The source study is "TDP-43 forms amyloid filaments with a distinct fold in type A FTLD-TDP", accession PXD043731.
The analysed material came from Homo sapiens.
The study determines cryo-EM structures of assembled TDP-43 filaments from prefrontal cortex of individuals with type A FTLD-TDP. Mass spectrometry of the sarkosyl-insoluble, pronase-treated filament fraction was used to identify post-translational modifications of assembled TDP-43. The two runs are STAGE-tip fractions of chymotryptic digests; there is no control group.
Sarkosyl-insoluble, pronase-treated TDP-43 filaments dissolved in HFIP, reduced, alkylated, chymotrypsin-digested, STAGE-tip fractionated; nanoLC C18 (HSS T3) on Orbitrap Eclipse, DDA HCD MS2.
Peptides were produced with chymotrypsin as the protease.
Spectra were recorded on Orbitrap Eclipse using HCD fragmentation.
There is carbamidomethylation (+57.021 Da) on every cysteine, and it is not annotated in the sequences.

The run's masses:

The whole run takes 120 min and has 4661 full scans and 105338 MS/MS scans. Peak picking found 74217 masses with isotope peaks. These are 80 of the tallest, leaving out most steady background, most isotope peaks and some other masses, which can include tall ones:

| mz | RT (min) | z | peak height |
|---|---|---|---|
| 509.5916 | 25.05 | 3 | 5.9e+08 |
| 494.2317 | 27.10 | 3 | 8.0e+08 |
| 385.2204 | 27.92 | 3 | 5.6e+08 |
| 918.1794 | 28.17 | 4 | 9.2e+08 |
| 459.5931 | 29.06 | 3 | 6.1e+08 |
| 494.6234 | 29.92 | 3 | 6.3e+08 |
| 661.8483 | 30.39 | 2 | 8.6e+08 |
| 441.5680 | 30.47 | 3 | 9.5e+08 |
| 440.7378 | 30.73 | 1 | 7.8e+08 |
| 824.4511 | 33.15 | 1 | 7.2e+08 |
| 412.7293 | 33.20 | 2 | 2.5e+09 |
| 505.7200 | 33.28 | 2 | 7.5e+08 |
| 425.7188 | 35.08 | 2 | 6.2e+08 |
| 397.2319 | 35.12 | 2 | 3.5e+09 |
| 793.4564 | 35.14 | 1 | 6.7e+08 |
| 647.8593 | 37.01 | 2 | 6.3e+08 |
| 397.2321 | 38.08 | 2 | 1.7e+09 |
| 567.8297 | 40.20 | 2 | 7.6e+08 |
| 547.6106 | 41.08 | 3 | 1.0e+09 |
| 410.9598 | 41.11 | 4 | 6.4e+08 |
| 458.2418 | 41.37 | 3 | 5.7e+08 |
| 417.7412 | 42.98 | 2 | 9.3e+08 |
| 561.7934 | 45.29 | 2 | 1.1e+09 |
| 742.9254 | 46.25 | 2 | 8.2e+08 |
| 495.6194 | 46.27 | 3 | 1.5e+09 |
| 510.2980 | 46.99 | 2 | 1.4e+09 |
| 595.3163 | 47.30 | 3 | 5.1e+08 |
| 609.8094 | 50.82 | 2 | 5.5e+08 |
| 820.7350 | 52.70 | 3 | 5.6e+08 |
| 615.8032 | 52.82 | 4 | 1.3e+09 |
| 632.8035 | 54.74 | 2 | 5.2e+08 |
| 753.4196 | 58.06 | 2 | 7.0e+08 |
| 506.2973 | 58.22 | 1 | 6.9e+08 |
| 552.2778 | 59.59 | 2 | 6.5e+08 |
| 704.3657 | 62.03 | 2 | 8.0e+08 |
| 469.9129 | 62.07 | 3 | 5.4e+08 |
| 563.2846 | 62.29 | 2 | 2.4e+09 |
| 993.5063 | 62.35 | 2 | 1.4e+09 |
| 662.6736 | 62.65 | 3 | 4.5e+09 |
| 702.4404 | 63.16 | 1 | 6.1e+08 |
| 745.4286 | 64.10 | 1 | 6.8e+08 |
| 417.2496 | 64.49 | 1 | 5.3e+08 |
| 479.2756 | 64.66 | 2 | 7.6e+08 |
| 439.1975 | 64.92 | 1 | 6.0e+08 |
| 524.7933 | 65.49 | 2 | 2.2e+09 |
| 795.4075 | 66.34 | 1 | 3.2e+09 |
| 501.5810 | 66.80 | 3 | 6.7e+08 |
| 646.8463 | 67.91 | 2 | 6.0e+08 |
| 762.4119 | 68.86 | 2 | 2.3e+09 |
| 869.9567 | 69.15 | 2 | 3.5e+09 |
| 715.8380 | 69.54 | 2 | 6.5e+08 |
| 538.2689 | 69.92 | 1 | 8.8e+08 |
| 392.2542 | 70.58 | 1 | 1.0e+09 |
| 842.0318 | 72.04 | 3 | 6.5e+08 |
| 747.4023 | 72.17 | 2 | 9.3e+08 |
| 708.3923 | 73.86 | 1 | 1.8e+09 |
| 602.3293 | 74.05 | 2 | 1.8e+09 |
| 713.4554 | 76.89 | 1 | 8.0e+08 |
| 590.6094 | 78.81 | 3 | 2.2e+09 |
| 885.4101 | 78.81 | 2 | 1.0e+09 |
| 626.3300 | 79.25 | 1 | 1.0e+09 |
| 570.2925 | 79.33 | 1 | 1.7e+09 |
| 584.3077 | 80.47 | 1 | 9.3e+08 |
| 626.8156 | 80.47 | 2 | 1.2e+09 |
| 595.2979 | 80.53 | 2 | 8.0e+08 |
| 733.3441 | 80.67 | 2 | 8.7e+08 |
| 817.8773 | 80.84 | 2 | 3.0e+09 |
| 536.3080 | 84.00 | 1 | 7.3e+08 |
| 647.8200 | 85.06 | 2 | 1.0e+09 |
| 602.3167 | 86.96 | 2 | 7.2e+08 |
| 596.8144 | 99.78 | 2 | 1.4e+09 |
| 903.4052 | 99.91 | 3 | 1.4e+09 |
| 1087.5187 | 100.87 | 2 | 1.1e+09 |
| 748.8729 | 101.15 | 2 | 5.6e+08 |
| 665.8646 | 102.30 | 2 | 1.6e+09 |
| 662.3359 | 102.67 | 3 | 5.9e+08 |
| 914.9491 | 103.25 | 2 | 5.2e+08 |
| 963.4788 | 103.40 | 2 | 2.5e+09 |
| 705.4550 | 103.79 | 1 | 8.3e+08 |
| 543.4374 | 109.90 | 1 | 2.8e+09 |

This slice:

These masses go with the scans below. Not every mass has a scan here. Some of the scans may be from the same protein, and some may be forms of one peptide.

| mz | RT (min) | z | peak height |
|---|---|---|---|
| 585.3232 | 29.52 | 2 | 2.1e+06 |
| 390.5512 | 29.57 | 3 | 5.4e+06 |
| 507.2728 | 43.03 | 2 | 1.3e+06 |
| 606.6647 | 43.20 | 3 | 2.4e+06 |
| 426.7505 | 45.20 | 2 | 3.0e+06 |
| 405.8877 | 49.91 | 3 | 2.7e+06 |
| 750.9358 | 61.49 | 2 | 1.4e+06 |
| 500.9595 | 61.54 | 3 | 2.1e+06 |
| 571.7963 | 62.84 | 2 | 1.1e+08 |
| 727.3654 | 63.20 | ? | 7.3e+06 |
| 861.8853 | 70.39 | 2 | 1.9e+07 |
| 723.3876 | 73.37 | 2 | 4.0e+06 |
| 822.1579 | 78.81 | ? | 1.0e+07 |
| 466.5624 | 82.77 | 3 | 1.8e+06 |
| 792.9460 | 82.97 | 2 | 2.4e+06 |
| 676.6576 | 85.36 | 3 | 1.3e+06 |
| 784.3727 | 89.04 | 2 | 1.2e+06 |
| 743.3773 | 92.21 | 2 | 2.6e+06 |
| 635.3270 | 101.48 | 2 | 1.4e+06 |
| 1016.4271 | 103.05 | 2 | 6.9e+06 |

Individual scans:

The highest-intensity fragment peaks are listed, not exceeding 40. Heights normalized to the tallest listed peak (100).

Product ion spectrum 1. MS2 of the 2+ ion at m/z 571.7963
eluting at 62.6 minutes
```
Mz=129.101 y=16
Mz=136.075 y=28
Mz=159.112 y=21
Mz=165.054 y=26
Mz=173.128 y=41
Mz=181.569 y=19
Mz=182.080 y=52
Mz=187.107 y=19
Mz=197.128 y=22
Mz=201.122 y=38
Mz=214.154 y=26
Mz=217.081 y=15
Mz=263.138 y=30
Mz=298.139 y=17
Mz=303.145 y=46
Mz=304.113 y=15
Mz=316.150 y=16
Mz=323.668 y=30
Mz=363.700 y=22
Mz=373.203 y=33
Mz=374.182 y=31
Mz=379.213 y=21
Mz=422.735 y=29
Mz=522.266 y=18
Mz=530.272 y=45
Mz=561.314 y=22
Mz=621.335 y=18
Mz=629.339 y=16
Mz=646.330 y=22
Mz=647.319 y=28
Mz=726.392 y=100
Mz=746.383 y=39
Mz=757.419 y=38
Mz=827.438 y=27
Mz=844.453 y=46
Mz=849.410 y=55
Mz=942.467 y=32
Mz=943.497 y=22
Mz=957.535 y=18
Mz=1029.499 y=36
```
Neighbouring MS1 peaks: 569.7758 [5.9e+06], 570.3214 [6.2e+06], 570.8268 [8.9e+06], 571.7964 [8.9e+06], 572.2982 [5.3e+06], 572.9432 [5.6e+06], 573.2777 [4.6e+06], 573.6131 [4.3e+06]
ID: LSDTPVGVAHF (99%)
Source protein: IQ motif and SEC7 domain-containing protein 2 (IQSEC2, Q5JU85)
Assignments:
y7 726.392
y2 303.145
y5 530.272
a2 173.128
b2 201.122
y10 1029.499
y9 942.467
y3 374.182
y8 827.438
y7²⁺ 363.700
PVGVAH internal 561.314
b3-H2O 298.139
y6 629.339
b3 316.150
SDT internal 304.113

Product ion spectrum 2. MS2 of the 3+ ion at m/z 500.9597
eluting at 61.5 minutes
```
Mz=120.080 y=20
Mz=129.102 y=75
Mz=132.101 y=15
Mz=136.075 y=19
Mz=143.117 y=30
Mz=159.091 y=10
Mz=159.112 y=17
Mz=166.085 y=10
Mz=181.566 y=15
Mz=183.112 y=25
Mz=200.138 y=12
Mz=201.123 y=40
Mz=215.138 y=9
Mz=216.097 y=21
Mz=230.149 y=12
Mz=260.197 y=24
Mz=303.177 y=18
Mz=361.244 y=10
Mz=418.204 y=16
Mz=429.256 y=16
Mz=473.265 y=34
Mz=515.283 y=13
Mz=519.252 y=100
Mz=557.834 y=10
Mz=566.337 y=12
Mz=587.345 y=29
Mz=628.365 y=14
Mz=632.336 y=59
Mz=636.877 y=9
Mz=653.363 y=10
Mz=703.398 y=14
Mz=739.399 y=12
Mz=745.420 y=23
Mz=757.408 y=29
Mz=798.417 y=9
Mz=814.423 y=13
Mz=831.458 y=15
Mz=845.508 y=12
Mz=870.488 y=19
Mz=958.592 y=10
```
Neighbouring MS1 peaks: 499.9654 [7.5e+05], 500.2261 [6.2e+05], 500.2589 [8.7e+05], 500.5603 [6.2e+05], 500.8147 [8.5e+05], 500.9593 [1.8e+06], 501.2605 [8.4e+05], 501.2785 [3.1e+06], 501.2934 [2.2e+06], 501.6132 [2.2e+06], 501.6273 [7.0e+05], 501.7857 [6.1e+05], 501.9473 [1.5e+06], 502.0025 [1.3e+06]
ID: EVVSQLDKATVAKL (90%)
Source protein: Isoform 2 of Ras GTPase-activating protein nGAP (RASAL2, Q9UJF2-2)
Assignments:
a2 201.123
y11²⁺ 587.345
y2 260.197
y1 132.101
y12-NH3²⁺ 628.365
y8 845.508
y9 958.592
y12²⁺ 636.877

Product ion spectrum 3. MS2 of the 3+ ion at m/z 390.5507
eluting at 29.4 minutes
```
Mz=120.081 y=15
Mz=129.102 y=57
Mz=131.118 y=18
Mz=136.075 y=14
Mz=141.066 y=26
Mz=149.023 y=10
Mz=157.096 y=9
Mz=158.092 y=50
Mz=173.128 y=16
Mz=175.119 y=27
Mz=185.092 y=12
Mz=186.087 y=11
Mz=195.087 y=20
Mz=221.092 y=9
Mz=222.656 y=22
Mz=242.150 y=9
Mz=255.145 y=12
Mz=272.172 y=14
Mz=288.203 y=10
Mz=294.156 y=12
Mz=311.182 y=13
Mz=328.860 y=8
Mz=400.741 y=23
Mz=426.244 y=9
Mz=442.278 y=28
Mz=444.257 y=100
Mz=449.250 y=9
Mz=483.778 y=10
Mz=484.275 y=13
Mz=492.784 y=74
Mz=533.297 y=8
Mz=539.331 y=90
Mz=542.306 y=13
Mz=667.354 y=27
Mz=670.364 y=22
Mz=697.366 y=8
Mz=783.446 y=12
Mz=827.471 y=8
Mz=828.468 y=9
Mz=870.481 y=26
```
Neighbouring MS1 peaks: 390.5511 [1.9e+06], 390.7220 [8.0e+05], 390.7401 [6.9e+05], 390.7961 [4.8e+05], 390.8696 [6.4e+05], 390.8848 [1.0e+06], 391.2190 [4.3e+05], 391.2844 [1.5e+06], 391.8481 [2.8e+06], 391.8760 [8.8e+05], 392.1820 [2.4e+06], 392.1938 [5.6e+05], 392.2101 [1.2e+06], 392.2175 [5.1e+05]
ID: NAPSLQDRLR (99%)
Source protein: IQ motif and SEC7 domain-containing protein 2 (IQSEC2, Q5JU85)
Assignments:
y7²⁺ 444.257
y8²⁺ 492.784
a2 158.092
y1 175.119
y7-NH3 870.481
y6²⁺ 400.741
y5-NH3 670.364
y3²⁺ 222.656
y8-NH3²⁺ 484.275
y4-NH3 542.306
y6-NH3 783.446
PS internal 185.092
a3 255.145
b2 186.087
y2 288.203
y8-H2O²⁺ 483.778
LQ internal 242.150
PS-CO internal 157.096
y8³⁺ 328.860
PSLQDR internal 697.366

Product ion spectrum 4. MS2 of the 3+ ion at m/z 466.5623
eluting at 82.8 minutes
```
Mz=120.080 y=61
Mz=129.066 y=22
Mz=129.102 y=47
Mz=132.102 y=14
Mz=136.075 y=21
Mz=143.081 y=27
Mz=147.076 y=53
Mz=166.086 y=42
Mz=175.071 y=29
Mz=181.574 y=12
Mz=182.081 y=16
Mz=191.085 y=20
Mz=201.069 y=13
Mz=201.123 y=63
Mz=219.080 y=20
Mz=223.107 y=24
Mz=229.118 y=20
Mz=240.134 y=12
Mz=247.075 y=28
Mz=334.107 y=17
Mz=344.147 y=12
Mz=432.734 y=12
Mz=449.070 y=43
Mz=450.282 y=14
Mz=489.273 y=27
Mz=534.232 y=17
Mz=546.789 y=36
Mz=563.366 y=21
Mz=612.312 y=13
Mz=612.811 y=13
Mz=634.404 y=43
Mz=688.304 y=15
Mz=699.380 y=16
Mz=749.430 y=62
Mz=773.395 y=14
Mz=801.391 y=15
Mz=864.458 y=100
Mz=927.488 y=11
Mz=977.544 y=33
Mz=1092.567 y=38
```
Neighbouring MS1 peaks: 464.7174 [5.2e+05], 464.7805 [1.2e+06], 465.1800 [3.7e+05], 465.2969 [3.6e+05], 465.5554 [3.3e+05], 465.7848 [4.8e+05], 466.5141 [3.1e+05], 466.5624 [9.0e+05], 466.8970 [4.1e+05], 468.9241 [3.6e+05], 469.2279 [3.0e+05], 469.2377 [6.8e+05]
ID: SSMDLDDALRKF (99%)
Source protein: IQ motif and SEC7 domain-containing protein 2 (IQSEC2, Q5JU85)
Assignments:
y7 864.458
DL-CO internal 201.123
y6 749.430
imm(F) 120.080
a2 147.076
y5 634.404
y1 166.086
y9 1092.567
y9²⁺ 546.789
y8 977.544
b2 175.071
MD internal 247.075
y8²⁺ 489.273
y4 563.366
DL internal 229.118
SM-CO internal 191.085
SM internal 219.080
SMD internal 334.107
y3 450.282
y10²⁺ iso1 612.811
y10²⁺ 612.312
SM-H2O internal 201.069
y7²⁺ 432.734
DLD internal 344.147

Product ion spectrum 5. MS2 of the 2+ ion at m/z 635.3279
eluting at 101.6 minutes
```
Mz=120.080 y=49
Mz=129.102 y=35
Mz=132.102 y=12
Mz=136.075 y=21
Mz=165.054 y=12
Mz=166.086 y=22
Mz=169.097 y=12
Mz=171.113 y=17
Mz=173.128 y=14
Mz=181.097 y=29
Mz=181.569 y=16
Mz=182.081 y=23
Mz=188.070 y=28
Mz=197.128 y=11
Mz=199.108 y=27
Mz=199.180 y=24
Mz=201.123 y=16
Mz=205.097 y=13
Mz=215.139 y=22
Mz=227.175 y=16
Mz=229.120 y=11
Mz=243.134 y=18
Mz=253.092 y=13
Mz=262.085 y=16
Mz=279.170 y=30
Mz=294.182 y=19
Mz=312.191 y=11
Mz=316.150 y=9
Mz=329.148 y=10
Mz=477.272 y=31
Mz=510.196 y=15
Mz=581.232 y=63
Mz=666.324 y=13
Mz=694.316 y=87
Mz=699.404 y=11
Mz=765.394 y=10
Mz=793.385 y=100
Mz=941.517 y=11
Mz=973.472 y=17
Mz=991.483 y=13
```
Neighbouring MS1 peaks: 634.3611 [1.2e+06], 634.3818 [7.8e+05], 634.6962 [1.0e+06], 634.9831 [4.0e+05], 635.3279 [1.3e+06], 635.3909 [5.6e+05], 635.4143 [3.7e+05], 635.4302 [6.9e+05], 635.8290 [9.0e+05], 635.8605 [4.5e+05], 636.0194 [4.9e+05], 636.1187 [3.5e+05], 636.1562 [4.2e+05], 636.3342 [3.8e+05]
ID: DHGAEAIVPTLF (99%)
Source protein: CLIP-associating protein 2 (CLASP2, O75122)
Assignments:
b8 793.385
b7 694.316
b6 581.232
imm(F) 120.080
y4 477.272
y2 279.170
PT-H2O internal 181.097
PT internal 199.108
TL internal 215.139
y1 166.086
PTL-H2O internal 294.182
PT-CO internal 171.113
b10-H2O 973.472
b5 510.196
b2 253.092
b10 991.483
a7 666.324
VP internal 197.128
PTL internal 312.191
GAEA internal 329.148
a8 765.394

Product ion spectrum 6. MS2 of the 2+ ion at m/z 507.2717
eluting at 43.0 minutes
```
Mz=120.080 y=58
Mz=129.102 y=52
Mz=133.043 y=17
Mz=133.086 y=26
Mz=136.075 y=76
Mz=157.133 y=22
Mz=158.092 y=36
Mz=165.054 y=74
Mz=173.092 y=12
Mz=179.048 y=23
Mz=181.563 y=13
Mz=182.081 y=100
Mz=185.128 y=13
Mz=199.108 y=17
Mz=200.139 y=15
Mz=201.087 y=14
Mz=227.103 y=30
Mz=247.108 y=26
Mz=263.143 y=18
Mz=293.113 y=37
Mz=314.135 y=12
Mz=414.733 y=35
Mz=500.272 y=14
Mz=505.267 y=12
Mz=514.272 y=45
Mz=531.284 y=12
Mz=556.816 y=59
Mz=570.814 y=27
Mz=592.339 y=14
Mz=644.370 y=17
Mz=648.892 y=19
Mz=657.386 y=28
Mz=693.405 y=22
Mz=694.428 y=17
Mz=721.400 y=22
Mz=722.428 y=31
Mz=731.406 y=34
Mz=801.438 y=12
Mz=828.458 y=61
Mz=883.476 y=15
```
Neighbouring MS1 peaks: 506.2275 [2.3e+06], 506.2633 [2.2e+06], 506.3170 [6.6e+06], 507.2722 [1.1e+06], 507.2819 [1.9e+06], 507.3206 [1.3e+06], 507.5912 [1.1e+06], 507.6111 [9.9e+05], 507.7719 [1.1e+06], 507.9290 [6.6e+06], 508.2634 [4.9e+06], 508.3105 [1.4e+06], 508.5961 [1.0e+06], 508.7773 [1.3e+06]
ID: NAPSLQDRL (99%)
Source protein: IQ motif and SEC7 domain-containing protein 2 (IQSEC2, Q5JU85)
Assignments:
y7 828.458
a2 158.092
y7²⁺ 414.733
y6 731.406
y5 644.370
y4 531.284

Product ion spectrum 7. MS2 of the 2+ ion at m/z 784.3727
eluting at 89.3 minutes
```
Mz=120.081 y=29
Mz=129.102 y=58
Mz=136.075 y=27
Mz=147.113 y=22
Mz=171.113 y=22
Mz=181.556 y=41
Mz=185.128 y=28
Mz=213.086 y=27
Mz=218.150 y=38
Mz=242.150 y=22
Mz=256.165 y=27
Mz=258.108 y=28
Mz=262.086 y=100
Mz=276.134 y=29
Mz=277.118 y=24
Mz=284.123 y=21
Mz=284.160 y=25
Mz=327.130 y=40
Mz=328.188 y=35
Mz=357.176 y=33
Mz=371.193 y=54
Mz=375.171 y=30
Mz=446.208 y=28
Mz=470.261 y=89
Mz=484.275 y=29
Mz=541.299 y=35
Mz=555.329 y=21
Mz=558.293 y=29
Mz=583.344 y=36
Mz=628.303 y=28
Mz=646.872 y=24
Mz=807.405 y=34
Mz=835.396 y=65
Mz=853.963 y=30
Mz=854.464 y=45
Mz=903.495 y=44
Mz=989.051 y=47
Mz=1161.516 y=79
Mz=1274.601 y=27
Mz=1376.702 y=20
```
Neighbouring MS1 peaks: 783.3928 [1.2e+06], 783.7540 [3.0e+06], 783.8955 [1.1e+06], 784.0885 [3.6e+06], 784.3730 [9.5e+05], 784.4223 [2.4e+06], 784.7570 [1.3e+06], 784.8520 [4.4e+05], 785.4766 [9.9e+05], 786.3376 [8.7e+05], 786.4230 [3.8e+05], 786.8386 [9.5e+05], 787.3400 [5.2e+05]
ID: DVTRESFPNDLQF (85%)
Source protein: CLIP-associating protein 2 (CLASP2, O75122)
Assignments:
b10 1161.516
b7 835.396
a7 807.405
imm(F) 120.081
y2-H2O 276.134
b11 1274.601
y2-NH3 277.118

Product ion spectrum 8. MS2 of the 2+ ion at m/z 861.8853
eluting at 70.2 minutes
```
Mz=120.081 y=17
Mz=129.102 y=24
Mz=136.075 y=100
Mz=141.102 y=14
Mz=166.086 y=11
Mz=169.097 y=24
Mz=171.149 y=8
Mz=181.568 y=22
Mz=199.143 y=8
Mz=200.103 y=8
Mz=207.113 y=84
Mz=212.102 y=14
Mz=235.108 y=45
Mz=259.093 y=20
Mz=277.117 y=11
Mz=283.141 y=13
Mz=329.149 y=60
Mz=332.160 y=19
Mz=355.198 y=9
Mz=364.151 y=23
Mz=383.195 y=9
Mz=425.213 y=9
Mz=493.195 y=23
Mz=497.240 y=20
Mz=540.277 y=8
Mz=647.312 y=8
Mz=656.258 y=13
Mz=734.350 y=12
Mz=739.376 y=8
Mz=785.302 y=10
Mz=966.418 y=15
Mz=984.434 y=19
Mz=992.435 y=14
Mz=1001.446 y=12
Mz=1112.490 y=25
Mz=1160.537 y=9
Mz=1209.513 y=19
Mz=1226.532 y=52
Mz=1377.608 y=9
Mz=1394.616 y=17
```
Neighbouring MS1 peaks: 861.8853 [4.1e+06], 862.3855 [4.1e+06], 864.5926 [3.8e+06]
ID: SFEEYEKAQNPAYF (99%)
Source protein: IQ motif and SEC7 domain-containing protein 2 (IQSEC2, Q5JU85)
Assignments:
imm(Y) 136.075
a2 207.113
y2 329.149
b10 1226.532
b2 235.108
b9 1112.490
PA internal 169.097
b4 493.195
b3 364.151
EE internal 259.093
y4 497.240
b10-NH3 1209.513
PAY internal 332.160
b8 984.434
b12 1394.616
imm(F) 120.081
b8-H2O 966.418
NP internal 212.102
PA-CO internal 141.102
b5 656.258
NPA internal 283.141
y1 166.086
FE internal 277.117
b6 785.302
b12-NH3 1377.608
AQ internal 200.103

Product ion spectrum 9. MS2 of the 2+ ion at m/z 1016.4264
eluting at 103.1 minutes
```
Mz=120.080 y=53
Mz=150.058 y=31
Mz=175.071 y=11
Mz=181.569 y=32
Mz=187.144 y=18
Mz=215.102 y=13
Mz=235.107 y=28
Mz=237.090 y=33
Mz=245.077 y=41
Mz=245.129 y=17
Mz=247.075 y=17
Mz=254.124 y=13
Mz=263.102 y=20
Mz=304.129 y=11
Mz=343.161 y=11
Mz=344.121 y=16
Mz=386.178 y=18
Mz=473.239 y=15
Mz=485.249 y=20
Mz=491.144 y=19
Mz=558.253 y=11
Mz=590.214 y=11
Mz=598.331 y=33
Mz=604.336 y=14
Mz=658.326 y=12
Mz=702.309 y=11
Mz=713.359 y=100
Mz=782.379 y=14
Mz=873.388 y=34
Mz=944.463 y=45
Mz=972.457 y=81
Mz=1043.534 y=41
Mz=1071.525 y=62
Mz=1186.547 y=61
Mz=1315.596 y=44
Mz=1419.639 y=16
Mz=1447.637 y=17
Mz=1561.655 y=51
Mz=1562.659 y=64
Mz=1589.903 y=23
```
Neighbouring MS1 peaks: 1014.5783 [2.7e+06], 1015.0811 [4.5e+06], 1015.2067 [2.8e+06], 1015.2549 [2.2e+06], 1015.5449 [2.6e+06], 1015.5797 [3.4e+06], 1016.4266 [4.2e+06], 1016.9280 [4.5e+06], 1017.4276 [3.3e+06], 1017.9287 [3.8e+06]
ID: NRDVLDCVVDEMDFSSM (99%)
Source protein: IQ motif and SEC7 domain-containing protein 2 (IQSEC2, Q5JU85) (or a close relative)
Assignments:
b6 713.359
b8 972.457
b13 iso1 1562.659
b9 1071.525
b10 1186.547
imm(F) 120.080
b13 1561.655
a8 944.463
b11 1315.596
DE internal 245.077
a9 1043.534
b7 873.388
b5 598.331
y2 237.090
y1 150.058
FS internal 235.107
b4 485.249
DF internal 263.102
DEMD internal 491.144
b3 386.178
MD internal 247.075
DV internal 215.102
b2-NH3 254.124
SS internal 175.071

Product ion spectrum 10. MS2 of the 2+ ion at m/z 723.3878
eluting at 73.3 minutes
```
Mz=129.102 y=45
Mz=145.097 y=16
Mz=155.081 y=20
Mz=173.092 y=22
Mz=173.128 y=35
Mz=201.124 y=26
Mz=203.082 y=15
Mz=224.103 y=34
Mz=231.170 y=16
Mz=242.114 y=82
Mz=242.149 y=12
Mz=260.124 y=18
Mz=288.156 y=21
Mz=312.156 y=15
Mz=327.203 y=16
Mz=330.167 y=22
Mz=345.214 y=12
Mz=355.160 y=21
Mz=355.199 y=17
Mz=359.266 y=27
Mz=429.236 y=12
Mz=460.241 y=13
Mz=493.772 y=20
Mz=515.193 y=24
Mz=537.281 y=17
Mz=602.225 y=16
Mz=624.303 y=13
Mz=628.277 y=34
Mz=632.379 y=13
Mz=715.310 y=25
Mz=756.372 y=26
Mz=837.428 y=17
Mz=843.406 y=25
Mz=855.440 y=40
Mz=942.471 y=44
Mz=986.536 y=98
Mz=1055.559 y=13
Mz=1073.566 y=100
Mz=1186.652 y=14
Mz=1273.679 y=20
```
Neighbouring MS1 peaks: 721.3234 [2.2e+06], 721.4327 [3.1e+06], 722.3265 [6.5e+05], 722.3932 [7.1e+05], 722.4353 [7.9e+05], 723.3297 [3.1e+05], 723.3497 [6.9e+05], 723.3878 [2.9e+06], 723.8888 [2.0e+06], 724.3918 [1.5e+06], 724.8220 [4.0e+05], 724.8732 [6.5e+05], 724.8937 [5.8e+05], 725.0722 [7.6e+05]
ID: ATSISPEQCIKVL (99%)
Source protein: CLIP-associating protein 2 (CLASP2, O75122)
Assignments:
y9 1073.566
y8 986.536
b3-H2O 242.114
SI-CO internal 173.128
PEQCI internal 628.277
y3 359.266
PEQCIK internal 756.372
SI internal 201.124
PEQC internal 515.193
b2 173.092
SIS internal 288.156
PEQ internal 355.160
y11 1273.679
b2-H2O 155.081
y8²⁺ 493.772
b3 260.124
y9²⁺ 537.281
b4-H2O 355.199
a2 145.097
y2 231.170
y10 1186.652
y9-H2O 1055.559
y5 632.379
b5 460.241

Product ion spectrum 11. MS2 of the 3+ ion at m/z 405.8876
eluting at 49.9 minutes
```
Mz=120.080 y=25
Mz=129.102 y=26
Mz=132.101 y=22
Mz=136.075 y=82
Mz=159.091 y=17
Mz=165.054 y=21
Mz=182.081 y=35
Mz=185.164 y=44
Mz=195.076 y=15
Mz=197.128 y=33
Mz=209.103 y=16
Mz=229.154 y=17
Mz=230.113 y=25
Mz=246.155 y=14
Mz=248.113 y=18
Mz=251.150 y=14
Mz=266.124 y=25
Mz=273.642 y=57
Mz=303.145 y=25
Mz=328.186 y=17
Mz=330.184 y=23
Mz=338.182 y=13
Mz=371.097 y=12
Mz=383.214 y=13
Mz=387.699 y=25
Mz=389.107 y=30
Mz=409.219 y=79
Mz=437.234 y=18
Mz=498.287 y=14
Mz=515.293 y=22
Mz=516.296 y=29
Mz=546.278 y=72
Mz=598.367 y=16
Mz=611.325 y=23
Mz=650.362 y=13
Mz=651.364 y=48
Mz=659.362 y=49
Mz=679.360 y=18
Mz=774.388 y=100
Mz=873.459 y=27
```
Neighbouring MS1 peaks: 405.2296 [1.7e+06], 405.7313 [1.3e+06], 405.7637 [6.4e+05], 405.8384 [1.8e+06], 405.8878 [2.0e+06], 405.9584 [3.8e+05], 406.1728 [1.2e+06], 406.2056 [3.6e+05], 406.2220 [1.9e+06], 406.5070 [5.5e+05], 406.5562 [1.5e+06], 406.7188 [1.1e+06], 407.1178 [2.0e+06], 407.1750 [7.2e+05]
ID: TQLVDLHARY (99%)
Source protein: Phospholipid hydroperoxide glutathione peroxidase GPX4 (GPX4, P36969)
Assignments:
y6 774.388
imm(Y) 136.075
y3 409.219
y4 546.278
y4²⁺ 273.642
y5 659.362
y1 182.081
y7 873.459
y6²⁺ 387.699
b2 230.113
y5²⁺ 330.184
y7²⁺ 437.234
LVD internal 328.186
HA internal 209.103
LH internal 251.150
y2 338.182

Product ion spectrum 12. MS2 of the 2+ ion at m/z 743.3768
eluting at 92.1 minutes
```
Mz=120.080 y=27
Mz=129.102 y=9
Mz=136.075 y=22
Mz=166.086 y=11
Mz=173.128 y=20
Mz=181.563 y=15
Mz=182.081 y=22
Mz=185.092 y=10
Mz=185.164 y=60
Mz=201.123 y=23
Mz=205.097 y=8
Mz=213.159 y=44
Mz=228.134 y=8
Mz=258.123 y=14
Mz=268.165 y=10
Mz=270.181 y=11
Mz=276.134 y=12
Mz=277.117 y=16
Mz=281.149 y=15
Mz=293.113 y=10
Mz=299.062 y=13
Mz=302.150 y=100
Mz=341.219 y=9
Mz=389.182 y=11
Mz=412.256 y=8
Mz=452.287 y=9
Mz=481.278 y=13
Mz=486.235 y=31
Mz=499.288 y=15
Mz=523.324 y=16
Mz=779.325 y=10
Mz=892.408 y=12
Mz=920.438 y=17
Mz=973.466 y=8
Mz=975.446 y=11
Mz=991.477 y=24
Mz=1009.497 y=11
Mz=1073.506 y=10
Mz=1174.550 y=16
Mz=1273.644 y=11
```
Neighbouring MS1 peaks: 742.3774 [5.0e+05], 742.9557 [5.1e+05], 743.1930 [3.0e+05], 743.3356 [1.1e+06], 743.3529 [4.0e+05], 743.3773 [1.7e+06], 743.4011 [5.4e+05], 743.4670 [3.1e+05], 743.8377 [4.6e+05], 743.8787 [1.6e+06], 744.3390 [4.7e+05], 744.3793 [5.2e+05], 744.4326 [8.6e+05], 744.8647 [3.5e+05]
ID: VIGGATYEEALTVY (99%)
Source protein: Vacuolar protein sorting-associated protein 45 (VPS45, Q9NRW7)
Assignments:
a2 185.164
b2 213.159
b10 991.477
imm(Y) 136.075
y1 182.081
b9 920.438
y2 281.149
b6 499.288
b6-H2O 481.278
b3 270.181
b10-H2O 973.466
IGG internal 228.134

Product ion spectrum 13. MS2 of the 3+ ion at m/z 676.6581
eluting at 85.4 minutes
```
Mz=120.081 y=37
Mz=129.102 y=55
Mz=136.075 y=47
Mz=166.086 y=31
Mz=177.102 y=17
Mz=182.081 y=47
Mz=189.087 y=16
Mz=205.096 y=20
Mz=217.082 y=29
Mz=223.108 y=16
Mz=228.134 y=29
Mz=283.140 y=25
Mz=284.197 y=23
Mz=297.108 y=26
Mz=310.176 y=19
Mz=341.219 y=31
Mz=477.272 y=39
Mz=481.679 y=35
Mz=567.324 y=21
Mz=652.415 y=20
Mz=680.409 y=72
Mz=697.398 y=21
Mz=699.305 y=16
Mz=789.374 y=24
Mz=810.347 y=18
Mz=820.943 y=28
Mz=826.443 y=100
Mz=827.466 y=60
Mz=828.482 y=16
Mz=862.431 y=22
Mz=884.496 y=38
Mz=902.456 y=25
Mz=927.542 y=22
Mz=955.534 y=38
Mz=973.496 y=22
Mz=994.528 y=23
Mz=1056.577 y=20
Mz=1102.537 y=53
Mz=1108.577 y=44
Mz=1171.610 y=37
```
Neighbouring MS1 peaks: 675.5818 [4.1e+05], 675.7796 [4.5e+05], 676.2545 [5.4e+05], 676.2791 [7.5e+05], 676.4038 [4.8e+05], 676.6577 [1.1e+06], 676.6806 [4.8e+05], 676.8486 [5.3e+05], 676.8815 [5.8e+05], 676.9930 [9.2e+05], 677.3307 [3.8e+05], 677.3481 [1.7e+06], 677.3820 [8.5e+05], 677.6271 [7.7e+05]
ID: TSDLRESIAEVQEMEKY (99%)
Source protein: IQ motif and SEC7 domain-containing protein 2 (IQSEC2, Q5JU85)
Assignments:
b10 1102.537
y1 182.081
imm(Y) 136.075
b8 902.456
b7 789.374
b9 973.496
y2 310.176
b2 189.087
y5 699.305

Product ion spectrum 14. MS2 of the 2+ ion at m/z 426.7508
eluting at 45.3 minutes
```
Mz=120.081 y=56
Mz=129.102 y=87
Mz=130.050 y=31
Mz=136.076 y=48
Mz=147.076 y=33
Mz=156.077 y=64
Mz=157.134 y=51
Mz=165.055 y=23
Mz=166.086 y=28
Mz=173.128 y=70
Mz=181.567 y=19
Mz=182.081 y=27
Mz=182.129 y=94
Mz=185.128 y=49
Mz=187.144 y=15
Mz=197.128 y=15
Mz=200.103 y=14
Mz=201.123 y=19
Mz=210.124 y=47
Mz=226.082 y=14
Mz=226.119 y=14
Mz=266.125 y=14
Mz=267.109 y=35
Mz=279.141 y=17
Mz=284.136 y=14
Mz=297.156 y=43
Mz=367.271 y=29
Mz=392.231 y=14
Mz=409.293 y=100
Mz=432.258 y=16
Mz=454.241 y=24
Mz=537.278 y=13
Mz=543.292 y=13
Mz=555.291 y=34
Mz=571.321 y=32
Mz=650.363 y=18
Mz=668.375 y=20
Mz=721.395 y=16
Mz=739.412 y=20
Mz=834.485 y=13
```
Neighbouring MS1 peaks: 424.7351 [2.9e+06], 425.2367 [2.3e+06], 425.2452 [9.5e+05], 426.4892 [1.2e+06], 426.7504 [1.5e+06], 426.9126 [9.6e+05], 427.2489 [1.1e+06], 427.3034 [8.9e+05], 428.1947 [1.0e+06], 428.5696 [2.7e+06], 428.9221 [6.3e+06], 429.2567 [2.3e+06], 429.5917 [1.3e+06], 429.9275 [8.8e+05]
ID: IALTGLQH (90%)
Assignments:
y1 156.077
a2 157.134
b2 185.128
y2-NH3 267.109
y5 555.291
y4 454.241
y7 739.412
y6 668.375
y6-H2O 650.363
y7-H2O 721.395
y2-H2O 266.125
y2 284.136
y5-H2O 537.278

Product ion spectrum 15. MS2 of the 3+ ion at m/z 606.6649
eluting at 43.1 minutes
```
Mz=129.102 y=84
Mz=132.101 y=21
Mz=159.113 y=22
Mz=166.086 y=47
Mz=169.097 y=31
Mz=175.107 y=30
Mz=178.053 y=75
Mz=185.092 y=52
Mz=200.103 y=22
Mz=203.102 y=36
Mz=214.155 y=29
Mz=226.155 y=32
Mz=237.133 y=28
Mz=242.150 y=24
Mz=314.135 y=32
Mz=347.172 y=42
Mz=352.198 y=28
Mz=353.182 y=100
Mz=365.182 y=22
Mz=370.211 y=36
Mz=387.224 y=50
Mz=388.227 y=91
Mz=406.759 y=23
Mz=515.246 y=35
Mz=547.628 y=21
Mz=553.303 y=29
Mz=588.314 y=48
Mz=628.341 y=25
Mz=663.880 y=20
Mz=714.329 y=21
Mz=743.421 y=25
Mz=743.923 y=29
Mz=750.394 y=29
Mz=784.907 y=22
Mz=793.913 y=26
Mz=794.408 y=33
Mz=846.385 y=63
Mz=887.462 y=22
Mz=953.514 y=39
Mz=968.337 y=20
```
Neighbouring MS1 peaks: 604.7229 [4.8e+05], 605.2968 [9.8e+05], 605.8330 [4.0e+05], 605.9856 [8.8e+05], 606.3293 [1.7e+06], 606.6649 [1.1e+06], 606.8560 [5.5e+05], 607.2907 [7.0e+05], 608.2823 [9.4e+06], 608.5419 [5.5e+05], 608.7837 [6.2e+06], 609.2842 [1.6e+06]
ID: TTEPKSSDVRKAAQSVL with an M+1 precursor (90%)
Source protein: CLIP-associating protein 2 (CLASP2, O75122)
Assignments:
b8 846.385
b2-H2O 185.092
b2 203.102
PKSSD internal 515.246
b15²⁺ iso1 794.408
b3-H2O 314.135
a2 175.107
b14²⁺ 750.394
y14²⁺ iso1 743.923
b15²⁺ 793.913
y14²⁺ 743.421
b15-H2O²⁺ 784.907
y1 132.101
b7-NH3 714.329

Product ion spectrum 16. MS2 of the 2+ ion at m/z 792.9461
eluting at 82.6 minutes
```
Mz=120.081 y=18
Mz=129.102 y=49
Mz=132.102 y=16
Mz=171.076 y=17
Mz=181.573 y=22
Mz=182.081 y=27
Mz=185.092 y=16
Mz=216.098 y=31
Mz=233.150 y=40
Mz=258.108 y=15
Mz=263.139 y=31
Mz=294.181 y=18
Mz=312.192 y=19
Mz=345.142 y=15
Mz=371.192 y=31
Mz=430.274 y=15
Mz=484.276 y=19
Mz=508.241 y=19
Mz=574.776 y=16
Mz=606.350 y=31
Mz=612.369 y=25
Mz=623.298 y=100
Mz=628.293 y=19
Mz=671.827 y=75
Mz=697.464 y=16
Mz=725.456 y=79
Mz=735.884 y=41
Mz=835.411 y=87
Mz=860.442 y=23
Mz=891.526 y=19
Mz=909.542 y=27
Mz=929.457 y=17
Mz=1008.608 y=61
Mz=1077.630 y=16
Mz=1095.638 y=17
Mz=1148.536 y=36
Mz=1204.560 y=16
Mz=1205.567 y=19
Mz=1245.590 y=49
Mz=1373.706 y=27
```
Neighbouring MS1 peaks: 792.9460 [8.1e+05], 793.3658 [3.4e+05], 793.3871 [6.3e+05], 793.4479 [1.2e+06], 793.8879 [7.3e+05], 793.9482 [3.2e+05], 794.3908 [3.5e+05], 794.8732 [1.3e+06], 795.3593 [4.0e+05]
ID: KILQELPSVSQETL (99%)
Source protein: Protein IWS1 homolog (IWS1, Q96ST2)
Assignments:
b6 725.456
b9 1008.608
y2 233.150
LQE internal 371.192
b8 909.542
b5 612.369
y8 860.442
ILQE internal 484.276
PSVSQE internal 628.293
b8-H2O 891.526
b10 1095.638
y1 132.102
a6 697.464
b10-H2O 1077.630
SQE internal 345.142

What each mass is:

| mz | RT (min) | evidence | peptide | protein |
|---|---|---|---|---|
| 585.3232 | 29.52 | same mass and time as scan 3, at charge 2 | NAPSLQDRLR | IQSEC2 |
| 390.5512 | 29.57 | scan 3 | NAPSLQDRLR | IQSEC2 |
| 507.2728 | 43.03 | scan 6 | NAPSLQDRL | IQSEC2 |
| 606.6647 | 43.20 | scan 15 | TTEPKSSDVRKAAQSVL with an M+1 precursor | CLASP2 |
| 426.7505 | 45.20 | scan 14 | IALTGLQH | - |
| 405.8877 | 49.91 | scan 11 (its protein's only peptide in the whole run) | TQLVDLHARY | GPX4 (rests on one peptide) |
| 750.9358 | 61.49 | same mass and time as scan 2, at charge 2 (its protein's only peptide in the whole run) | EVVSQLDKATVAKL | RASAL2 (rests on one peptide) |
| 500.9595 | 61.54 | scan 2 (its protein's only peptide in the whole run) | EVVSQLDKATVAKL | RASAL2 (rests on one peptide) |
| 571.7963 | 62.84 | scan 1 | LSDTPVGVAHF | IQSEC2 |
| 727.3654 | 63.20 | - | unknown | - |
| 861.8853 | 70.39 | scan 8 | SFEEYEKAQNPAYF | IQSEC2 |
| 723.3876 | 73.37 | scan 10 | ATSISPEQCIKVL | CLASP2 |
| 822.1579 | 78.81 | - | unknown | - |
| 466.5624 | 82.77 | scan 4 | SSMDLDDALRKF | IQSEC2 |
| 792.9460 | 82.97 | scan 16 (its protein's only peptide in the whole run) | KILQELPSVSQETL | IWS1 (rests on one peptide) |
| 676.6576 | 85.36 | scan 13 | TSDLRESIAEVQEMEKY | IQSEC2 |
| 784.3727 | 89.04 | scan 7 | DVTRESFPNDLQF | CLASP2 |
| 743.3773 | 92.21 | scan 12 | VIGGATYEEALTVY | VPS45 |
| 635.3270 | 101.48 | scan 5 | DHGAEAIVPTLF | CLASP2 |
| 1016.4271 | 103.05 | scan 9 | NRDVLDCVVDEMDFSSM | IQSEC2 (or a close relative) |

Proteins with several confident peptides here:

- Scans 1, 3, 4, 6, 8, 9 and 13: 7 peptides of IQ motif and SEC7 domain-containing protein 2 (IQSEC2, Q5JU85). These scans cover residues 393-406, 781-791, 815-840, 1062-1071 and 1073-1089 of its 1488 residues. 1 of the peptides could also come from a close relative.
- Scans 5, 7, 10 and 15: 4 peptides of CLIP-associating protein 2 (CLASP2, O75122). These scans cover residues 172-183, 762-774, 829-845 and 1171-1183 of its 1294 residues.